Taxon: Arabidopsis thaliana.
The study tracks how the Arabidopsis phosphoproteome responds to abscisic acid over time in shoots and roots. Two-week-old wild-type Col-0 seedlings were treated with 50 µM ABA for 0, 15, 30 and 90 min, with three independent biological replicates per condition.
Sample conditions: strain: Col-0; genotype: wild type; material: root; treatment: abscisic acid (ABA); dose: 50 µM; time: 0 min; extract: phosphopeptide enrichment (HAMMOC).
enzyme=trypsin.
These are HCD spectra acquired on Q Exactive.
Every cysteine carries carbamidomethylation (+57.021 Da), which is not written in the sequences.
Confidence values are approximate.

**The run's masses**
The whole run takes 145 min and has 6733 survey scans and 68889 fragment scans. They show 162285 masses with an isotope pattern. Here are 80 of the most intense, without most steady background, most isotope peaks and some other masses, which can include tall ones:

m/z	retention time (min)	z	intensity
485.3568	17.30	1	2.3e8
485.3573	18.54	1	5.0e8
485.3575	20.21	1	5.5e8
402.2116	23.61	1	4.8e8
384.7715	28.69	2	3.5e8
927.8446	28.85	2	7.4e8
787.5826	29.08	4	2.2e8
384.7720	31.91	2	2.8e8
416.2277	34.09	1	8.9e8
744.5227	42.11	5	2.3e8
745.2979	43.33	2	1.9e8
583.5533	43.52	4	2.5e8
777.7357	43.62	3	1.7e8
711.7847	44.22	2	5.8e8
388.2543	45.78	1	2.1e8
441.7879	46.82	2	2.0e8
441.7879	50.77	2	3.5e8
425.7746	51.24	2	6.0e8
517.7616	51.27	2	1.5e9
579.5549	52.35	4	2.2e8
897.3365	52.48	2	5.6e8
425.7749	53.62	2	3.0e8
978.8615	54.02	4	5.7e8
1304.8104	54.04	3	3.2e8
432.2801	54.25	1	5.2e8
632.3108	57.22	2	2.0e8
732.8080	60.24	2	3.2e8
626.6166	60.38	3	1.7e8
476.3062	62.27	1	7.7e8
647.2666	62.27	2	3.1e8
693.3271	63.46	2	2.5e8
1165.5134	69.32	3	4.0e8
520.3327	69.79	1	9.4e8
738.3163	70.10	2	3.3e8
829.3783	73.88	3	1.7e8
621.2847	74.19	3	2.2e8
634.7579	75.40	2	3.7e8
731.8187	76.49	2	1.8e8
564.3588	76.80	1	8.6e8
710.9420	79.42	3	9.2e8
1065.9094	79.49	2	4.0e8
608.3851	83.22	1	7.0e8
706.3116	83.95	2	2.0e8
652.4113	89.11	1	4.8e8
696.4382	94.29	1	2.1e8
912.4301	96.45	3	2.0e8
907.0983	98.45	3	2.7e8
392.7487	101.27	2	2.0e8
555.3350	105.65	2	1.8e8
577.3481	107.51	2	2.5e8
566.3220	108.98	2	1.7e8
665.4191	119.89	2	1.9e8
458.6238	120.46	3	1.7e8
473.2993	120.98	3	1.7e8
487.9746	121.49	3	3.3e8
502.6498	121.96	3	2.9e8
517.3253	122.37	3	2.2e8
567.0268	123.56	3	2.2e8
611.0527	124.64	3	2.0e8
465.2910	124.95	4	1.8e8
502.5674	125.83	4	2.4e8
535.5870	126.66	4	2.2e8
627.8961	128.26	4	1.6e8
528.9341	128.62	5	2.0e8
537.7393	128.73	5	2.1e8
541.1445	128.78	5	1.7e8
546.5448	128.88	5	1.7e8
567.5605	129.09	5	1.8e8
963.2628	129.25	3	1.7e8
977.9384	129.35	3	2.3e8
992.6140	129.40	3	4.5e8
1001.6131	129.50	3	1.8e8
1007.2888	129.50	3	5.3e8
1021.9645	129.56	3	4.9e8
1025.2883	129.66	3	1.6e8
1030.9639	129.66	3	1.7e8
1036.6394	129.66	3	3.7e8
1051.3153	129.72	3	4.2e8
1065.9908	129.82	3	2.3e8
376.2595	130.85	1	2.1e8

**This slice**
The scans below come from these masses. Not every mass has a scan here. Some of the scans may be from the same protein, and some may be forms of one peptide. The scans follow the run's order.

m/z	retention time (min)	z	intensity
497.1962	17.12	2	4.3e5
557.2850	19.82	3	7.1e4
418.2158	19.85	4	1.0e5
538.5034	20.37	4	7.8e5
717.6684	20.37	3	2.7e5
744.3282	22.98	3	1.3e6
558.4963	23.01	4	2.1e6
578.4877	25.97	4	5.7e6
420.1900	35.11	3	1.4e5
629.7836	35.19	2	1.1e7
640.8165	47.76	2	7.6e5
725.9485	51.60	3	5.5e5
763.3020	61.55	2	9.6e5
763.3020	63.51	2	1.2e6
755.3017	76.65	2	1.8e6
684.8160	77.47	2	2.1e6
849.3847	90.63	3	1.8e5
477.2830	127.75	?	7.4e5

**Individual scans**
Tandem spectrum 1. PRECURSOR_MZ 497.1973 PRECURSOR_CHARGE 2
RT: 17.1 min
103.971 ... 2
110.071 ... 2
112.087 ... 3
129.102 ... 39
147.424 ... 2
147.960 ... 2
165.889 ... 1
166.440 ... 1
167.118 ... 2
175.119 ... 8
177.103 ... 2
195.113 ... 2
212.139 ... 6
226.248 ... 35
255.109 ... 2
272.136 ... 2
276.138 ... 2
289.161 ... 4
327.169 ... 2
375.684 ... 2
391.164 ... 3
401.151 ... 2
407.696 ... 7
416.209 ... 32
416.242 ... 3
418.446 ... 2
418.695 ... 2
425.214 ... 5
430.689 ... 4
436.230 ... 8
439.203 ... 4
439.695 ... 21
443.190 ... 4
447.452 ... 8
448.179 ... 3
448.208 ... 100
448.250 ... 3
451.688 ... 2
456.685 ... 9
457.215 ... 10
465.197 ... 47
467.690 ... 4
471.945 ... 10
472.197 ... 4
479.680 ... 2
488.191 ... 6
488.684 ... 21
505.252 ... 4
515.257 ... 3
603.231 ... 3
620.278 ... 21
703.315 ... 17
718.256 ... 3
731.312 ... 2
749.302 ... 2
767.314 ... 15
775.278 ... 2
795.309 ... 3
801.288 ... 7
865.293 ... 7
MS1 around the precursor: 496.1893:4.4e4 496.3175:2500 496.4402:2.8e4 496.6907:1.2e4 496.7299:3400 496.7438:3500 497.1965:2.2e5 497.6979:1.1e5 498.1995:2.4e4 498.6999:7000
Peptide candidates:
1. KM[Oxidation]DS[Phospho]FNR, probability 0.99
Peaks accounted for:
448.208 parent-H3PO4^2+
465.197 parent-CH4SO^2+
488.684 parent-NH3^2+
620.278 y(5)-H3PO4
767.314 y(6)-H3PO4
175.119 y(1)
436.230 y(3)
801.288 y(6)-CH4SO
865.293 y(6)
488.191 parent-H2O^2+
212.139 b(2)-CH4SO
289.161 y(2)
505.252 y(4)-H3PO4
718.256 y(5)
112.087 R-NH3 immonium
391.164 b(3)
603.231 y(4)
276.138 b(2)
272.136 y(2)-NH3

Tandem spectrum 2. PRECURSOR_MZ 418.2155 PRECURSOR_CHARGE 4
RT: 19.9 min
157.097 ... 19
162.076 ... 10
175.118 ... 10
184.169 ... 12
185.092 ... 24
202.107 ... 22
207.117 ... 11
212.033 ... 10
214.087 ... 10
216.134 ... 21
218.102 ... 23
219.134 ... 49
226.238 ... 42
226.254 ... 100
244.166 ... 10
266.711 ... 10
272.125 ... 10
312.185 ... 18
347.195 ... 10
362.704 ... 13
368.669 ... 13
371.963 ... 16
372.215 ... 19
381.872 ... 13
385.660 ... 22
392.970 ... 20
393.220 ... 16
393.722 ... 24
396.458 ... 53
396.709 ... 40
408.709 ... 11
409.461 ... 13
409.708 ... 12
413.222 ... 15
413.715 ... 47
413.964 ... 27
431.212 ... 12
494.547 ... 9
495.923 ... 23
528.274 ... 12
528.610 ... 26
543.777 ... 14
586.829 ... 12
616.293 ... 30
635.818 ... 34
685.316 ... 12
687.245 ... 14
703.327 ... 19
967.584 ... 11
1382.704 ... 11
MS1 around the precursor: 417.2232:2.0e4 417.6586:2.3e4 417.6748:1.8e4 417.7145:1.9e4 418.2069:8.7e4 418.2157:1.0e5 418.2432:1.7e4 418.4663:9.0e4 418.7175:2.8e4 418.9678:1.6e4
Peptide candidates:
1. SPSKPSPAKS[Phospho]PIHTR, probability 0.95
2. SPSKPS[Phospho]PAKSPIHTR, probability 0.05
Localization is not certain.
Peaks accounted for (top candidate):
396.458 y(14)^4+
413.715 parent-H2O^4+
396.709 y(14)^4+ M+1
635.818 y(11)^2+
413.964 parent-H2O^4+ M+1
393.722 parent-H3PO4^4+
185.092 b(2)
495.923 y(13)^3+
157.097 a(2)
312.185 y(5)^2+
413.222 y(3)
543.777 y(9)^2+
586.829 y(11)-H3PO4^2+
528.274 y(14)^3+
207.117 y(3)^2+
175.118 y(1)
272.125 b(3)

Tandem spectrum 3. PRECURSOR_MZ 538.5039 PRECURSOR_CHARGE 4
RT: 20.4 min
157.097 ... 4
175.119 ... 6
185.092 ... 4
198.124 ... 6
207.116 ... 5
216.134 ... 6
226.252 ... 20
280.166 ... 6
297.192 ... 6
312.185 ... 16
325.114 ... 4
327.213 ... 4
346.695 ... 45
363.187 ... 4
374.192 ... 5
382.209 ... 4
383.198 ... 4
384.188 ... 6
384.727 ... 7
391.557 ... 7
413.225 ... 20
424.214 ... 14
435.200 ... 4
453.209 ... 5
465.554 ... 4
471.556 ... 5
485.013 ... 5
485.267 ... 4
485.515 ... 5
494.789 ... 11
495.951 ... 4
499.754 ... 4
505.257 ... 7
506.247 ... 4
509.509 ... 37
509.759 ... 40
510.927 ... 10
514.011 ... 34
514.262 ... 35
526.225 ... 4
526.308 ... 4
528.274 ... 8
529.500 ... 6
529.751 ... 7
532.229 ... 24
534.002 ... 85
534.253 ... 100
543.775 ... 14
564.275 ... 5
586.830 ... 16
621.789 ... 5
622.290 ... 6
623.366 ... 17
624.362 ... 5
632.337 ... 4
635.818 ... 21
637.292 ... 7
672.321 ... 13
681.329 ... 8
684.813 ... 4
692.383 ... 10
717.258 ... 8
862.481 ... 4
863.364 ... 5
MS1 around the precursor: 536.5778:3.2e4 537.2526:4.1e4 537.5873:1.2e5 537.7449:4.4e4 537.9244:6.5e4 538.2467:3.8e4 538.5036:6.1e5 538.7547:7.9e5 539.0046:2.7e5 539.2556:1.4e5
Compared with scan 2, this peptide measures about 481.15 Da heavier. Recurring here: that scan's y(1), y(3), y(3)^2+, y(5)^2+, y(9)^2+, y(11)^2+ and y(14)^3+.
Peptide candidates:
1. EGSKS[Phospho]PSKPSPAKS[Phospho]PIHTR, probability 0.60
2. EGS[Phospho]KSPSKPSPAKS[Phospho]PIHTR, probability 0.25
3. EGSKSPS[Phospho]KPSPAKS[Phospho]PIHTR, probability 0.05
Localization is not certain.
Peaks accounted for (top candidate):
534.253 parent-NH3^4+
534.002 parent-H2O^4+
346.695 y(6)-H3PO4^2+
514.262 parent-H3PO4^4+ M+1
514.011 parent-H3PO4^4+
635.818 y(11)^2+
413.225 y(3)
623.366 y(5)
586.830 y(11)-H3PO4^2+
312.185 y(5)^2+
424.214 y(11)^3+
543.775 y(9)^2+
672.321 b(13)-H2O^2+
494.789 y(9)-H3PO4^2+
692.383 y(6)-H3PO4
528.274 y(14)^3+
681.329 b(13)^2+
297.192 int. PAK
216.134 int. SK
175.119 y(1)
198.124 int. SK-H2O
384.188 b(4)-H2O
863.364 b(8)-H2O
207.116 y(3)^2+
185.092 int. PS
506.247 y(18)^4+
157.097 int. PS-CO
632.337 b(13)-H3PO4^2+
325.114 b(6)-NH3^2+
526.308 y(4)

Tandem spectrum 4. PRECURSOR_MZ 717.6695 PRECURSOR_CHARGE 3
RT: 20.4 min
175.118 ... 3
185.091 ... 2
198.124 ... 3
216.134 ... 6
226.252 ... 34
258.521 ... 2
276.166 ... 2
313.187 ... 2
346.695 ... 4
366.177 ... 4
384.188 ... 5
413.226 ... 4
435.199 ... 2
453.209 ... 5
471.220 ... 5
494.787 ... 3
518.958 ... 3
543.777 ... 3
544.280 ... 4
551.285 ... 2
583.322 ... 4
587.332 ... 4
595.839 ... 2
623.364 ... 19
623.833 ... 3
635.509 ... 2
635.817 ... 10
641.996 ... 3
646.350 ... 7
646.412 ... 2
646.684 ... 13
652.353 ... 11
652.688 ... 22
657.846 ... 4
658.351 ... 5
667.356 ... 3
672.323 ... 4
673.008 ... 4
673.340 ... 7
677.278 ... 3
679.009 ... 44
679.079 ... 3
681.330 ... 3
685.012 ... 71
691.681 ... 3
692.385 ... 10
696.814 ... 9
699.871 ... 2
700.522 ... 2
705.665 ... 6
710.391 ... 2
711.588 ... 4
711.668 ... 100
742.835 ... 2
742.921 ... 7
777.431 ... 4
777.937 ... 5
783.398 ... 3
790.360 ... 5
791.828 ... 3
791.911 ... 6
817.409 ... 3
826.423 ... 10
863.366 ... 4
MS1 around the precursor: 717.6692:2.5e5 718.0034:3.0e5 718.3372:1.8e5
Against scan 2, the neutral mass is about 481.15 Da heavier. Recurring here: that scan's y(1), y(3), y(9)^2+ and y(11)^2+.
Peptide candidates:
1. EGSKS[Phospho]PSKPSPAKS[Phospho]PIHTR, probability 0.95
Peaks accounted for:
711.668 parent-H2O^3+
685.012 parent-H3PO4^3+
623.364 y(5)
635.817 y(11)^2+
826.423 y(15)-H3PO4^2+
692.385 y(6)-H3PO4
742.921 y(14)-H3PO4^2+
791.911 y(14)^2+
216.134 int. SK
471.220 b(5)-H3PO4
790.360 y(6)
384.188 b(4)-H2O
413.226 y(3)
346.695 y(6)-H3PO4^2+
863.366 b(8)-H2O
544.280 y(9)^2+ M+1
672.323 b(13)-H2O^2+
783.398 b(8)-H3PO4
494.787 y(9)-H3PO4^2+
543.777 y(9)^2+
681.330 b(13)^2+
175.118 y(1)
198.124 int. SK-H2O
185.091 int. PS
276.166 y(2)
699.871 y(12)^2+
313.187 int. PSK

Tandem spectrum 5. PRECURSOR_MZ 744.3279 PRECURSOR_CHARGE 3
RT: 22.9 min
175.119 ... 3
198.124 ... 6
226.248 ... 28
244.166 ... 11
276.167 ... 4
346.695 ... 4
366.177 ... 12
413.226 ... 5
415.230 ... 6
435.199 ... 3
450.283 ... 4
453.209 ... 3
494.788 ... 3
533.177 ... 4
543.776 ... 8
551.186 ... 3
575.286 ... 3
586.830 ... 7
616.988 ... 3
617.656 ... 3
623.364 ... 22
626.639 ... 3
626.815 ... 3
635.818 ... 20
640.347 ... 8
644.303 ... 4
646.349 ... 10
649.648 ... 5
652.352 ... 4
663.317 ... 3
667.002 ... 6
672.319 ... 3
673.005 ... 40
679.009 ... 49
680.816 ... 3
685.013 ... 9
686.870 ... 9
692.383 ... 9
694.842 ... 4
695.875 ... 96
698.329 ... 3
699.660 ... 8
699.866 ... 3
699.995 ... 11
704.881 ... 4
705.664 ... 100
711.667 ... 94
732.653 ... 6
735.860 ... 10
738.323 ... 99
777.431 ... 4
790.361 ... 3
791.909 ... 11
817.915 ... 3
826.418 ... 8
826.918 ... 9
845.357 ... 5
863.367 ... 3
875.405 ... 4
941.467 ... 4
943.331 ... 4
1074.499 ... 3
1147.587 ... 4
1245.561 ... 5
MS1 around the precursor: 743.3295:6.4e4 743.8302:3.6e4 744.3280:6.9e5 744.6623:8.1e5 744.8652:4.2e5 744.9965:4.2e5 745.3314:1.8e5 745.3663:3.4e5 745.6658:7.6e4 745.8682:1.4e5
Relative to scan 4, the neutral mass is about 79.98 Da heavier. The peaks in common include scan 4's y(2), y(3), y(5), y(6), y(9)^2+, y(11)^2+, y(12)^2+ and y(14)^2+.
Peptide candidates:
1. EGS[Phospho]KS[Phospho]PSKPSPAKS[Phospho]PIHTR, probability 0.90
Peaks accounted for:
738.323 parent-H2O^3+
711.667 parent-H3PO4^3+
623.364 y(5)
635.818 y(11)^2+
791.909 y(14)^2+
692.383 y(6)-H3PO4
826.918 y(15)-H3PO4^2+ M+1
543.776 y(9)^2+
826.418 y(15)-H3PO4^2+
586.830 y(11)-H3PO4^2+
413.226 y(3)
943.331 b(8)-H2O
346.695 y(6)-H3PO4^2+
875.405 y(15)^2+
276.167 y(2)
175.119 y(1)
699.866 y(12)^2+
494.788 y(9)-H3PO4^2+
626.815 y(11)-H2O^2+
551.186 b(5)-H3PO4
790.361 y(6)
672.319 b(13)-H3PO4^2+
863.367 b(8)-H3PO4
626.639 y(16)^3+

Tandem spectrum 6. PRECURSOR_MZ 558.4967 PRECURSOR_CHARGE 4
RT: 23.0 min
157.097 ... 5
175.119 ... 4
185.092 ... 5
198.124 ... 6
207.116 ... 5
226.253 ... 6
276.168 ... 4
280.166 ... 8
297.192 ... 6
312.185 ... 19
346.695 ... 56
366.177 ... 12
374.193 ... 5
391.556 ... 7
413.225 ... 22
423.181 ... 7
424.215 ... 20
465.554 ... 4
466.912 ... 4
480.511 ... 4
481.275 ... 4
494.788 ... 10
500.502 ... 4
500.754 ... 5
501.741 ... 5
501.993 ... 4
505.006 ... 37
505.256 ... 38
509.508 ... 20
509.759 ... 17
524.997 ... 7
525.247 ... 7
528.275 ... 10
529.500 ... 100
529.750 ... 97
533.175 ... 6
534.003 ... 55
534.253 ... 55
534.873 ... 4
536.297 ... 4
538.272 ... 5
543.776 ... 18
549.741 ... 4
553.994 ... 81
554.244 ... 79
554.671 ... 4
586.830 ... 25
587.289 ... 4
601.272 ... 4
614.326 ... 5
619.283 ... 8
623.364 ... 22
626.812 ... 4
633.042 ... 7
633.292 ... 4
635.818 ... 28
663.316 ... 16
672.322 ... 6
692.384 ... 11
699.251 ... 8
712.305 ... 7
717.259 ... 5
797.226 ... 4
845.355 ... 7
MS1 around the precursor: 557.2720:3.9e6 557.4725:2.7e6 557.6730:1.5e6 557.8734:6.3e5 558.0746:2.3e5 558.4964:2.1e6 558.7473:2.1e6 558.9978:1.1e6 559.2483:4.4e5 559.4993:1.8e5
Peptide candidates:
1. EGS[Phospho]KS[Phospho]PSKPSPAKS[Phospho]PIHTR, probability 0.45
2. EGSKS[Phospho]PS[Phospho]KPSPAKS[Phospho]PIHTR, probability 0.40
3. EGS[Phospho]KSPS[Phospho]KPSPAKS[Phospho]PIHTR, probability 0.10
Localization is not certain.
Peaks accounted for (top candidate):
553.994 parent-H2O^4+
554.244 parent-NH3^4+
346.695 y(6)-H3PO4^2+
534.253 parent-H3PO4^4+ M+1
534.003 parent-H3PO4^4+
635.818 y(11)^2+
586.830 y(11)-H3PO4^2+
413.225 y(3)
623.364 y(5)
424.215 y(11)^3+
312.185 y(5)^2+
543.776 y(9)^2+
692.384 y(6)-H3PO4
494.788 y(9)-H3PO4^2+
528.275 y(14)^3+
712.305 b(13)-H2O^2+
297.192 int. PAK
672.322 b(13)-H3PO4^2+
207.116 y(3)^2+
157.097 int. PS-CO
185.092 int. PS
481.275 int. PSPAK
175.119 y(1)
626.812 y(11)-H2O^2+
587.289 y(10)^2+
466.912 y(12)^3+
276.168 y(2)

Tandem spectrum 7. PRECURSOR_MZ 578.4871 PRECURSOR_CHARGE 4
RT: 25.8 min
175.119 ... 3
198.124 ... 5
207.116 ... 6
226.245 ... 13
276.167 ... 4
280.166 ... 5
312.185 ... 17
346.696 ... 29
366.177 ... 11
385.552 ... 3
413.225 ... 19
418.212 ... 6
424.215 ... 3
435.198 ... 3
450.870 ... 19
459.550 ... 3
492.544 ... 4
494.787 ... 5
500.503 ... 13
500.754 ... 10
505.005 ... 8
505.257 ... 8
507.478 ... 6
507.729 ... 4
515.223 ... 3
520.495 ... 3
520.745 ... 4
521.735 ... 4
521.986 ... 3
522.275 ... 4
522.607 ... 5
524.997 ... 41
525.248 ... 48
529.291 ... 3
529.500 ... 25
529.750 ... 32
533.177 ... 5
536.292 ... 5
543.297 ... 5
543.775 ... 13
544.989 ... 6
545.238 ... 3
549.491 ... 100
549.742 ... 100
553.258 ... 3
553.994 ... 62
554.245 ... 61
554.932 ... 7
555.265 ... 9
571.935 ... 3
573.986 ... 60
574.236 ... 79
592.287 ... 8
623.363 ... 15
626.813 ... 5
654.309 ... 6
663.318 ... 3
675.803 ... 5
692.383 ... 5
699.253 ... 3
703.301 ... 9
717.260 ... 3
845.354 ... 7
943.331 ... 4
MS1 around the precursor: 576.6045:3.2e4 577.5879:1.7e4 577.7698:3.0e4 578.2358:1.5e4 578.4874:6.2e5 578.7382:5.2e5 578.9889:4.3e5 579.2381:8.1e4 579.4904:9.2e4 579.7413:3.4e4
Peptide candidates:
1. EGS[Phospho]KS[Phospho]PSKPS[Phospho]PAKS[Phospho]PIHTR, probability 0.50
2. EGSKS[Phospho]PS[Phospho]KPS[Phospho]PAKS[Phospho]PIHTR, probability 0.30
3. EGS[Phospho]KSPS[Phospho]KPS[Phospho]PAKS[Phospho]PIHTR, probability 0.10
Localization is not certain.
Peaks accounted for (top candidate):
574.236 parent-NH3^4+
553.994 parent-H3PO4^4+
554.245 parent-H3PO4^4+ M+1
573.986 parent-H2O^4+
346.696 y(6)-H3PO4^2+
450.870 y(11)^3+
413.225 y(3)
312.185 y(5)^2+
623.363 y(5)
543.775 y(9)^2+
555.265 y(14)^3+ M+1
554.932 y(14)^3+
207.116 y(3)^2+
626.813 y(11)-H3PO4^2+
494.787 y(9)-H3PO4^2+
692.383 y(6)-H3PO4
675.803 y(11)^2+
276.167 y(2)
943.331 b(8)-H2O
175.119 y(1)

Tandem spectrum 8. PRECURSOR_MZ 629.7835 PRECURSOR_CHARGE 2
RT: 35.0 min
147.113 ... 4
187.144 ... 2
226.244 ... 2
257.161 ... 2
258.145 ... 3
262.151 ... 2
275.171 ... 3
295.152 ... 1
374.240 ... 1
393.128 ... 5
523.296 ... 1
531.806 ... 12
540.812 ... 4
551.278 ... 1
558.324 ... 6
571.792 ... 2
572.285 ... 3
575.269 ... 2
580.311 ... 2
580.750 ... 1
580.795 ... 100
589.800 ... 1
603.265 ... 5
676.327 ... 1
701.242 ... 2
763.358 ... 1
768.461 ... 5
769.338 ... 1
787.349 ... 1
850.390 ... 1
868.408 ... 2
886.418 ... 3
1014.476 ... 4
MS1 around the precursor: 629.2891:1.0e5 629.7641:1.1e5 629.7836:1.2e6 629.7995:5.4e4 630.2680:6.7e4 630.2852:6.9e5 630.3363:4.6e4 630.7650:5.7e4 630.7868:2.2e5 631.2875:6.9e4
Peptide candidates:
1. S[Phospho]RS[Phospho]PLPSVQK, probability 0.99
Peaks accounted for:
580.795 parent-H3PO4^2+
558.324 y(5)
603.265 b(5)-H3PO4
768.461 y(7)
393.128 b(3)-H3PO4
147.113 y(1)
1014.476 b(9)-H3PO4
258.145 y(2)-NH3
886.418 b(8)-H3PO4
275.171 y(2)
701.242 b(5)
257.161 y(2)-H2O
787.349 b(7)-H3PO4
374.240 y(3)

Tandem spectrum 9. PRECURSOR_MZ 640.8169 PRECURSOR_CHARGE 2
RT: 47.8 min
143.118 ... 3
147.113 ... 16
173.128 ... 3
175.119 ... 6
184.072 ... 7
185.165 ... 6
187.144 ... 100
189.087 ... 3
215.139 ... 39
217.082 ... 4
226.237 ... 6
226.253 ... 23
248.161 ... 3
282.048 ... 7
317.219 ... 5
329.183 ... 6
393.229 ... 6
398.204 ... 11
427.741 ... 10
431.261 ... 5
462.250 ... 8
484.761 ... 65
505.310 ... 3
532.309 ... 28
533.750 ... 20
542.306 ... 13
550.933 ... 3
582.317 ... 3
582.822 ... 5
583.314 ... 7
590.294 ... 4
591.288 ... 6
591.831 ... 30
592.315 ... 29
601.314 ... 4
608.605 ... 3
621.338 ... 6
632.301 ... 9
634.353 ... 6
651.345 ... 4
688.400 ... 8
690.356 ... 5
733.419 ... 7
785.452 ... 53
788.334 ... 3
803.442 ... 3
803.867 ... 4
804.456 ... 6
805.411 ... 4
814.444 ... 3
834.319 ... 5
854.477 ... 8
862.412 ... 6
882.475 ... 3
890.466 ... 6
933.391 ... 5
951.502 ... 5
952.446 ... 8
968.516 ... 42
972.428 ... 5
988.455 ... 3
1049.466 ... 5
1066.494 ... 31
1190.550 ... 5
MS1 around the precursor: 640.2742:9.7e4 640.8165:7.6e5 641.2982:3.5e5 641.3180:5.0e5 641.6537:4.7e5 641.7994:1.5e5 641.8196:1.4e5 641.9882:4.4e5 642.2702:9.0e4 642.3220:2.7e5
Peptide candidates:
1. TINS[Phospho]PGVTNGLK, probability 0.99
Peaks accounted for:
187.144 a(2)
484.761 y(10)-H3PO4^2+
785.452 y(8)
968.516 y(10)-H3PO4
215.139 b(2)
1066.494 y(10)
591.831 parent-H3PO4^2+
532.309 y(5)
533.750 y(10)^2+
147.113 y(1)
398.204 b(4)-H3PO4
427.741 y(9)-H3PO4^2+
632.301 parent-NH3^2+
688.400 y(7)
854.477 y(9)-H3PO4
952.446 y(9)
282.048 int. NS[Phospho]
329.183 b(3)
393.229 y(8)^2+
317.219 y(3)
431.261 y(4)
1049.466 y(10)-NH3
651.345 b(7)-H3PO4
590.294 y(11)^2+

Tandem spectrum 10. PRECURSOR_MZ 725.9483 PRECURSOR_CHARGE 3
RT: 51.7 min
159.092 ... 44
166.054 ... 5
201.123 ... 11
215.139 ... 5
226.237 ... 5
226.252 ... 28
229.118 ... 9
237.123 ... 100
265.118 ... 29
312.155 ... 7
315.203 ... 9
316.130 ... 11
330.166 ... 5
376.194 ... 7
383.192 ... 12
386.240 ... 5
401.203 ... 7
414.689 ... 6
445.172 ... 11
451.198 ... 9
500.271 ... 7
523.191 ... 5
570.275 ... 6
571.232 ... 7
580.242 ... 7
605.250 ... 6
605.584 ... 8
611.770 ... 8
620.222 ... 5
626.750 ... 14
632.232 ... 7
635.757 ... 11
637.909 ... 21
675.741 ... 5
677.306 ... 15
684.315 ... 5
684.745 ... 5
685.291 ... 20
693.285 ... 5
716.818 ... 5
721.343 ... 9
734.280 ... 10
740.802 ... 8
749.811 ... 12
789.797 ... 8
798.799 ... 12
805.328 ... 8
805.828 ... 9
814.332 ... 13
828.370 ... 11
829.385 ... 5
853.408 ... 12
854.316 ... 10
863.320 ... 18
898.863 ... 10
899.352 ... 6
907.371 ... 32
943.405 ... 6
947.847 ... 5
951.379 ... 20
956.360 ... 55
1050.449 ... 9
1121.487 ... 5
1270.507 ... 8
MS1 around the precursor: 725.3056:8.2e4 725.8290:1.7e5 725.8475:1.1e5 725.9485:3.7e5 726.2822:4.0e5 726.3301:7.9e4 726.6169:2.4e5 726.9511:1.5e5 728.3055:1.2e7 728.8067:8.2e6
Peptide candidates:
1. TYWEEVES[Phospho]EDGSNGHNSR, probability 0.99
Peaks accounted for:
237.123 a(2)
956.360 y(16)^2+
159.092 W immonium
907.371 y(16)-H3PO4^2+
265.118 b(2)
637.909 y(16)^3+
685.291 y(13)-H3PO4^2+
863.320 y(15)^2+
814.332 y(15)-H3PO4^2+
749.811 y(14)-H3PO4^2+
798.799 y(14)^2+
201.123 int. EV-CO
828.370 y(8)
635.757 y(12)-H3PO4^2+
316.130 int. WE
445.172 int. WEE
734.280 y(13)^2+
854.316 y(15)-H2O^2+
229.118 int. EV
451.198 b(3)
789.797 y(14)-H2O^2+
1270.507 y(12)-H3PO4
376.194 y(3)
571.232 y(11)-H3PO4^2+
580.242 b(4)
570.275 y(5)
943.405 y(9)
414.689 y(8)^2+
947.847 y(16)-NH3^2+
693.285 parent-H3PO4^3+
684.315 y(6)
620.222 y(11)^2+
675.741 y(12)-H2O^2+
684.745 y(12)^2+

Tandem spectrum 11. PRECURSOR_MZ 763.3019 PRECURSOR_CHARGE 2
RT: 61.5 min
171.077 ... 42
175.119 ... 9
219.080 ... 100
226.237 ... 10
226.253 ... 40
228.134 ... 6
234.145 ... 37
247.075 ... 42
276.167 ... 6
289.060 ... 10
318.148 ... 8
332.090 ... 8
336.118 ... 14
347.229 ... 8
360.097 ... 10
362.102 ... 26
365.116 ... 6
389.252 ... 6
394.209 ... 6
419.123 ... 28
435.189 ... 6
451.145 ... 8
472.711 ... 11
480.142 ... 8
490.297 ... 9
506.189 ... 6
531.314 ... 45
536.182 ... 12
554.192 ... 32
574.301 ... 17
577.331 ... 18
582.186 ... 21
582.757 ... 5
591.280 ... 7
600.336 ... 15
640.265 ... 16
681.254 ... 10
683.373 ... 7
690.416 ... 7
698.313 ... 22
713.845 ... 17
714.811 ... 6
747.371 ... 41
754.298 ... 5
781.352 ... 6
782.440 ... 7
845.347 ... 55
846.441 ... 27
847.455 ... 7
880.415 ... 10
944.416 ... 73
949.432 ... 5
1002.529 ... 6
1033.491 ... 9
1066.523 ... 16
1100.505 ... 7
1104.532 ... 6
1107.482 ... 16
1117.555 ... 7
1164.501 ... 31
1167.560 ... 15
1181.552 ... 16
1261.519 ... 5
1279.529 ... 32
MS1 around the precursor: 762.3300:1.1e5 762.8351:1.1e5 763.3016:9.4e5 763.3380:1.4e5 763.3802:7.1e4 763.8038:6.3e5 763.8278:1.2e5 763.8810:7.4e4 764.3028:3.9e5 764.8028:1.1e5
Peptide candidates:
1. DMDGYVM[Oxidation]S[Phospho]PSLSK, probability 0.98
Peaks accounted for:
219.080 a(2)
944.416 y(8)
845.347 y(7)
531.314 y(5)
247.075 b(2)
747.371 y(7)-H3PO4
234.145 y(2)
1279.529 y(11)
554.192 a(5)
1164.501 y(10)
419.123 b(4)
846.441 y(8)-H3PO4
362.102 b(3)
698.313 y(6)
582.186 b(5)
640.265 y(11)^2+
1107.482 y(9)
1066.523 y(10)-H3PO4
1181.552 y(11)-H3PO4
600.336 y(6)-H3PO4
336.118 int. DGY
472.711 y(8)^2+
681.254 b(6)
880.415 y(8)-CH4SO
347.229 y(3)
1100.505 y(10)-CH4SO
591.280 y(11)-H3PO4^2+
435.189 int. DGYV
781.352 y(7)-CH4SO
582.757 y(10)^2+
754.298 parent-H2O^2+
1261.519 y(11)-H2O

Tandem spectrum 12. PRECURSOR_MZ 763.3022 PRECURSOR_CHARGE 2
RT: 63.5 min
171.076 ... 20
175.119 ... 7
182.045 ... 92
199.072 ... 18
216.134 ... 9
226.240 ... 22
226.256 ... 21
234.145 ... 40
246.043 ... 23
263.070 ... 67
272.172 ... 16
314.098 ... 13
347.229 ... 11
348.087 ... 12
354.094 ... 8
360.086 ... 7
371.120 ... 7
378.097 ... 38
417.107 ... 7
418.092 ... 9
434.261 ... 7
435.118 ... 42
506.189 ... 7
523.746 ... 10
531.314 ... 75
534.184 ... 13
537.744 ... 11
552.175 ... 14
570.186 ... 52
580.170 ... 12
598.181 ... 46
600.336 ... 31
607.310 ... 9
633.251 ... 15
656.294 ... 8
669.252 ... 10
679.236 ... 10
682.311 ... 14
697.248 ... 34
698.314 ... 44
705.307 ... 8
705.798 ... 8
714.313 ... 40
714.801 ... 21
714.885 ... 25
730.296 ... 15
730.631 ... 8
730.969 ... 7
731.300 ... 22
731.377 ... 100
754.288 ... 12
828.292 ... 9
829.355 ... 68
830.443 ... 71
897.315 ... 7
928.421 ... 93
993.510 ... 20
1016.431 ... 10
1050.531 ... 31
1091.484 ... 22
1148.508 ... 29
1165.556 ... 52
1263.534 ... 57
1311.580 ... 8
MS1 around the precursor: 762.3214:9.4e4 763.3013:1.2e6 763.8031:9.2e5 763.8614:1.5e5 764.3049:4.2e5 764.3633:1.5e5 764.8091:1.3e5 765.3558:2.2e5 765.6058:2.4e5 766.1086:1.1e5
Same precursor as scan 11, but 2 min later. A modification may sit on another residue here, which would move the fragments between the two sites. The peaks in common include scan 11's y(2), y(3), y(5) and y(6).
Peptide candidates:
1. DM[Oxidation]DGYVMS[Phospho]PSLSK, probability 0.99
Peaks accounted for:
731.377 y(7)-H3PO4
928.421 y(8)
531.314 y(5)
830.443 y(8)-H3PO4
829.355 y(7)
263.070 b(2)
1263.534 y(11)
1165.556 y(11)-H3PO4
570.186 a(5)
598.181 b(5)
698.314 y(6)
435.118 b(4)
234.145 y(2)
714.313 parent-H3PO4^2+
378.097 b(3)
697.248 b(6)
1050.531 y(10)-H3PO4
600.336 y(6)-H3PO4
1148.508 y(10)
1091.484 y(9)
731.300 parent-CH4SO^2+
993.510 y(9)-H3PO4
199.072 b(2)-CH4SO
633.251 b(6)-CH4SO
314.098 b(3)-CH4SO
534.184 b(5)-CH4SO
580.170 b(5)-H2O
347.229 y(3)
679.236 b(6)-H2O
669.252 a(6)
216.134 y(2)-H2O
828.292 b(7)
360.086 b(3)-H2O
434.261 y(4)
897.315 b(8)-H3PO4
417.107 b(4)-H2O
371.120 b(4)-CH4SO

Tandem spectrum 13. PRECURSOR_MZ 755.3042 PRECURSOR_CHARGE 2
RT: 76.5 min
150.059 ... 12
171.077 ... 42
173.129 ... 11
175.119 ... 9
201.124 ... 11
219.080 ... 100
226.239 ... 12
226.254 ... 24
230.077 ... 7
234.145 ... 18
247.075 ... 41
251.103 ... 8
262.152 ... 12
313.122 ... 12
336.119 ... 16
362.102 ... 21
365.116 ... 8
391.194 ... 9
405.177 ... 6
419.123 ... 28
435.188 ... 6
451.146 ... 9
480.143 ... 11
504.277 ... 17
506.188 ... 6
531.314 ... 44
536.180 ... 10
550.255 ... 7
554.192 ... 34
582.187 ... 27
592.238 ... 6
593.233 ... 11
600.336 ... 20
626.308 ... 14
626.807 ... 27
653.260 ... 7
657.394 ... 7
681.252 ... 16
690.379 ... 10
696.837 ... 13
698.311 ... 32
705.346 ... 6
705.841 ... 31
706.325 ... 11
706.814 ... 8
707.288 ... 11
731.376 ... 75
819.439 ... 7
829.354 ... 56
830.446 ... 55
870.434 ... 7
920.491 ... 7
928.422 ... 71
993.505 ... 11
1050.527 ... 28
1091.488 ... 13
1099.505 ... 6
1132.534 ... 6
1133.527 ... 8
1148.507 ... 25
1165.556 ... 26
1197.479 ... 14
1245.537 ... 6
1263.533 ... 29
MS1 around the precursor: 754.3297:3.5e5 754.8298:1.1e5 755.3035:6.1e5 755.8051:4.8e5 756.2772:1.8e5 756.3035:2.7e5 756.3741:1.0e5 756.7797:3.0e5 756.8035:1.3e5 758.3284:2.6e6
Relative to scan 11, the neutral mass is about 16.00 Da lighter. Shared peaks include that scan's b(2), b(3), b(4), b(5), b(6), y(2), y(5) and y(6). Moved by the same mass: that scan's y(7) to 829.354, y(8) to 928.422, y(9) to 1091.488, y(10) to 1148.507, y(11) to 1263.533.
Peptide candidates:
1. DMDGYVMS[Phospho]PSLSK, probability 0.98
Peaks accounted for:
219.080 a(2)
731.376 y(7)-H3PO4
928.422 y(8)
829.354 y(7)
830.446 y(8)-H3PO4
531.314 y(5)
247.075 b(2)
554.192 a(5)
698.311 y(6)
1263.533 y(11)
1050.527 y(10)-H3PO4
419.123 b(4)
582.187 b(5)
1165.556 y(11)-H3PO4
1148.507 y(10)
362.102 b(3)
600.336 y(6)-H3PO4
234.145 y(2)
336.119 int. DGY
681.252 b(6)
1091.488 y(9)
173.129 int. SL-CO
201.124 int. SL
993.505 y(9)-H3PO4
653.260 a(6)
435.188 int. DGYV

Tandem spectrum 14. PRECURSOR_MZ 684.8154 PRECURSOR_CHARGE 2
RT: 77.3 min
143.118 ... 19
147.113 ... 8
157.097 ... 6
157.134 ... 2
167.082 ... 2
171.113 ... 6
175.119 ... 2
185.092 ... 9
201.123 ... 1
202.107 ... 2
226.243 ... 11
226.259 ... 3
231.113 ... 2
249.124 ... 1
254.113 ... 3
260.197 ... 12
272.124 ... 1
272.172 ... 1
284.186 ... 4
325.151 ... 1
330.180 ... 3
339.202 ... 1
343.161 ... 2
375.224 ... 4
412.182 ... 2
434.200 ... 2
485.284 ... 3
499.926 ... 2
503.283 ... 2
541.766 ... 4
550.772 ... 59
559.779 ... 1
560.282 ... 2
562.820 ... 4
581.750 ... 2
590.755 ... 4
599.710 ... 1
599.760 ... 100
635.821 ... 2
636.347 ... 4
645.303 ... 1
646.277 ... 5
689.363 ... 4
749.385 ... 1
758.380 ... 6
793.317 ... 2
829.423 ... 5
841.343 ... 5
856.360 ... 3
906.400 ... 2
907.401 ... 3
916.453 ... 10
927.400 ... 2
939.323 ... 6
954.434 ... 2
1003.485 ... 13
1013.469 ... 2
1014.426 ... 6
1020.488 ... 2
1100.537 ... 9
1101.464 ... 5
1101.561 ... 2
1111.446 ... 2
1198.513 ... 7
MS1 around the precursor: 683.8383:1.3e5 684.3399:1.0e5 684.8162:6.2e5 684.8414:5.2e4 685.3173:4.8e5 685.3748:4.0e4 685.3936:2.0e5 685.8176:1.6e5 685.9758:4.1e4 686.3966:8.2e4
Peptide candidates:
1. GLPSSAS[Phospho]WQDLK, probability 0.99
Peaks accounted for:
599.760 y(10)^2+
550.772 y(10)-H3PO4^2+
143.118 a(2)
1003.485 y(9)-H3PO4
260.197 y(2)
916.453 y(8)-H3PO4
185.092 int. PS
1100.537 y(10)-H3PO4
147.113 y(1)
1198.513 y(10)
171.113 b(2)
758.380 y(6)-H3PO4
157.097 int. PS-CO
1014.426 y(8)
829.423 y(7)-H3PO4
1101.464 y(9)
689.363 y(5)
590.755 y(10)-H2O^2+
375.224 y(3)
254.113 int. PSS-H2O
856.360 y(6)
635.821 parent-H3PO4^2+
167.082 int. PS-H2O
343.161 int. PSSA
503.283 y(4)
927.400 y(7)
272.124 int. PSS

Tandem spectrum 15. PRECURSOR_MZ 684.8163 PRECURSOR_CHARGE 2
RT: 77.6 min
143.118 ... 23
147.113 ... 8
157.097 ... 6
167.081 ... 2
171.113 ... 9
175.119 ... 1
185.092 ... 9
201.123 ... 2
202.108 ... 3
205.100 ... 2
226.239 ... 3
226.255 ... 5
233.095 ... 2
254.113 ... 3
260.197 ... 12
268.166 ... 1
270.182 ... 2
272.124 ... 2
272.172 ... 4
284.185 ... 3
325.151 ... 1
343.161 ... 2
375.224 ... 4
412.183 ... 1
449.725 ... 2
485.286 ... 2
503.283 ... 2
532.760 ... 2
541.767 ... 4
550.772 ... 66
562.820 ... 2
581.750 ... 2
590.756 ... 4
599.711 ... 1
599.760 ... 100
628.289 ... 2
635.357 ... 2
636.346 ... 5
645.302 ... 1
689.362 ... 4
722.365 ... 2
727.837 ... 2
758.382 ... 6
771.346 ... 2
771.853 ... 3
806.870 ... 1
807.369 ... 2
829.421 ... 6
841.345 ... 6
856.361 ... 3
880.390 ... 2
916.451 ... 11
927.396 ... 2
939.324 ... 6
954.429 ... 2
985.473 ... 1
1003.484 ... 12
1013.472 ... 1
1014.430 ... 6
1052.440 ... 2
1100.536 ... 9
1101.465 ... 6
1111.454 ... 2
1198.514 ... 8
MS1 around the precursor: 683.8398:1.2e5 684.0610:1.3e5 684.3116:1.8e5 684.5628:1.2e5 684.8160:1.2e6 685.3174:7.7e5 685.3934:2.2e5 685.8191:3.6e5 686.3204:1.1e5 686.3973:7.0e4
The same precursor as scan 14 and at about the same time. Recurring here: that scan's y(4), y(5), y(6), y(7), y(8), y(9), y(10) and y(10)^2+.
Peptide candidates:
1. GLPSSAS[Phospho]WQDLK, probability 0.99
Peaks accounted for:
599.760 y(10)^2+
550.772 y(10)-H3PO4^2+
143.118 a(2)
1003.484 y(9)-H3PO4
260.197 y(2)
916.451 y(8)-H3PO4
185.092 int. PS
1100.536 y(10)-H3PO4
171.113 b(2)
1198.514 y(10)
147.113 y(1)
829.421 y(7)-H3PO4
157.097 int. PS-CO
1101.465 y(9)
758.382 y(6)-H3PO4
1014.430 y(8)
590.756 y(10)-H2O^2+
375.224 y(3)
689.362 y(5)
856.361 y(6)
254.113 int. PSS-H2O
503.283 y(4)
167.081 int. PS-H2O
927.396 y(7)
272.124 int. PSS
343.161 int. PSSA
268.166 b(3)

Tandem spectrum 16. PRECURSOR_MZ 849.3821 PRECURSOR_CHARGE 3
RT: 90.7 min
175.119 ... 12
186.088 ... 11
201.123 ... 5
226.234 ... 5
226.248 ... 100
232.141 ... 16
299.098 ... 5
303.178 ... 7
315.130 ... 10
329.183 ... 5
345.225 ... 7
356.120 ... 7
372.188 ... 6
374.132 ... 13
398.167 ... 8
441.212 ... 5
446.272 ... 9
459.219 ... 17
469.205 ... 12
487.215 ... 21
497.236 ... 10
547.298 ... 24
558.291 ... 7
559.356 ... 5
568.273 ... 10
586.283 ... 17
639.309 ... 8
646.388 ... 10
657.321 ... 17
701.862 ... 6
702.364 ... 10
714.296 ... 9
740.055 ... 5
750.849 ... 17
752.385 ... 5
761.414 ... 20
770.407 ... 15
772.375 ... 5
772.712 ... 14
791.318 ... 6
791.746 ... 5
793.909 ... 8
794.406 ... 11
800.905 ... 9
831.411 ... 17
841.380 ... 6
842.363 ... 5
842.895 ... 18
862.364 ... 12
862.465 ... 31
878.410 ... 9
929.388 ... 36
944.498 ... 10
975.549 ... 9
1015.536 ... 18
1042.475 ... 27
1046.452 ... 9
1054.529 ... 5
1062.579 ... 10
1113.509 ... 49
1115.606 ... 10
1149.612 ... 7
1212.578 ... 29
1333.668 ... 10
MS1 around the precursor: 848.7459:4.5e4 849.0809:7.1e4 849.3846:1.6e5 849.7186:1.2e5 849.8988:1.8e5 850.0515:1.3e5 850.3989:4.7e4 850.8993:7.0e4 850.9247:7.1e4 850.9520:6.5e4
Peptide candidates:
1. NAETVEM[Oxidation]APSPS[Phospho]SSSLTDSLTAVR, probability 0.50
2. NAETVEM[Oxidation]APSPSS[Phospho]SSLTDSLTAVR, probability 0.45
Localization is not certain.
Peaks accounted for (top candidate):
862.465 y(8)
761.414 y(7)
842.895 y(16)^2+
750.849 y(14)^2+
862.364 b(8)
175.119 y(1)
186.088 b(2)
794.406 y(16)-H3PO4^2+ M+1
646.388 y(6)
1062.579 y(10)
315.130 b(3)
497.236 b(5)-H2O
446.272 y(4)
1046.452 b(10)
878.410 y(17)^2+
975.549 y(9)
398.167 b(4)-H2O
793.909 y(16)-H3PO4^2+
345.225 y(3)
1149.612 y(11)
701.862 y(14)-H3PO4^2+
791.318 b(7)
559.356 y(5)

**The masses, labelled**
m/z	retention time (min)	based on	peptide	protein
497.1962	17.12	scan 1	KM[Oxidation]DS[Phospho]FNR	CAMTA3
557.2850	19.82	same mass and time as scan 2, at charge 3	SPSKPSPAKS[Phospho]PIHTR (site uncertain)	SR34
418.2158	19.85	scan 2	SPSKPSPAKS[Phospho]PIHTR (site uncertain)	SR34
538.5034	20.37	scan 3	EGSKS[Phospho]PSKPSPAKS[Phospho]PIHTR (site uncertain)	SR34
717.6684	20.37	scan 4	EGSKS[Phospho]PSKPSPAKS[Phospho]PIHTR	SR34
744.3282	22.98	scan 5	EGS[Phospho]KS[Phospho]PSKPSPAKS[Phospho]PIHTR	SR34
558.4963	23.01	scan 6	EGS[Phospho]KS[Phospho]PSKPSPAKS[Phospho]PIHTR (site uncertain)	SR34
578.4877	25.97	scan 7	EGS[Phospho]KS[Phospho]PSKPS[Phospho]PAKS[Phospho]PIHTR (site uncertain)	SR34
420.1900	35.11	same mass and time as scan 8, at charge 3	S[Phospho]RS[Phospho]PLPSVQK	SR34
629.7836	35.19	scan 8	S[Phospho]RS[Phospho]PLPSVQK	SR34
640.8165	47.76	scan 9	TINS[Phospho]PGVTNGLK	CAMTA3
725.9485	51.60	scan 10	TYWEEVES[Phospho]EDGSNGHNSR	CAMTA3
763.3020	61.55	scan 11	DMDGYVM[Oxidation]S[Phospho]PSLSK	CAMTA3
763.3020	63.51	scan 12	DM[Oxidation]DGYVMS[Phospho]PSLSK	CAMTA3
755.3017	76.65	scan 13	DMDGYVMS[Phospho]PSLSK	CAMTA3
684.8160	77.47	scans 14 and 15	GLPSSAS[Phospho]WQDLK	SR34 (or a close relative)
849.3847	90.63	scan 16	NAETVEM[Oxidation]APSPS[Phospho]SSSLTDSLTAVR (site uncertain)	CAMTA3
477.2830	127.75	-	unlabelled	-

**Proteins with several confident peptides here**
- Scans 1, 9, 10, 11, 12, 13 and 16: 5 peptides of Calmodulin-binding transcription activator 3 (CAMTA3, Q8GSA7). These scans cover residues 269-280, 396-402, 428-445, 447-459 and 771-794 of its 1032 residues.
- Scans 2, 3, 4, 5, 6, 7, 8, 14 and 15: 4 peptides of Serine/arginine-rich-splicing factor SR34 (SR34, O22315). These scans cover residues 125-136 and 271-299 of its 303 residues. 1 of the peptides could also come from a close relative.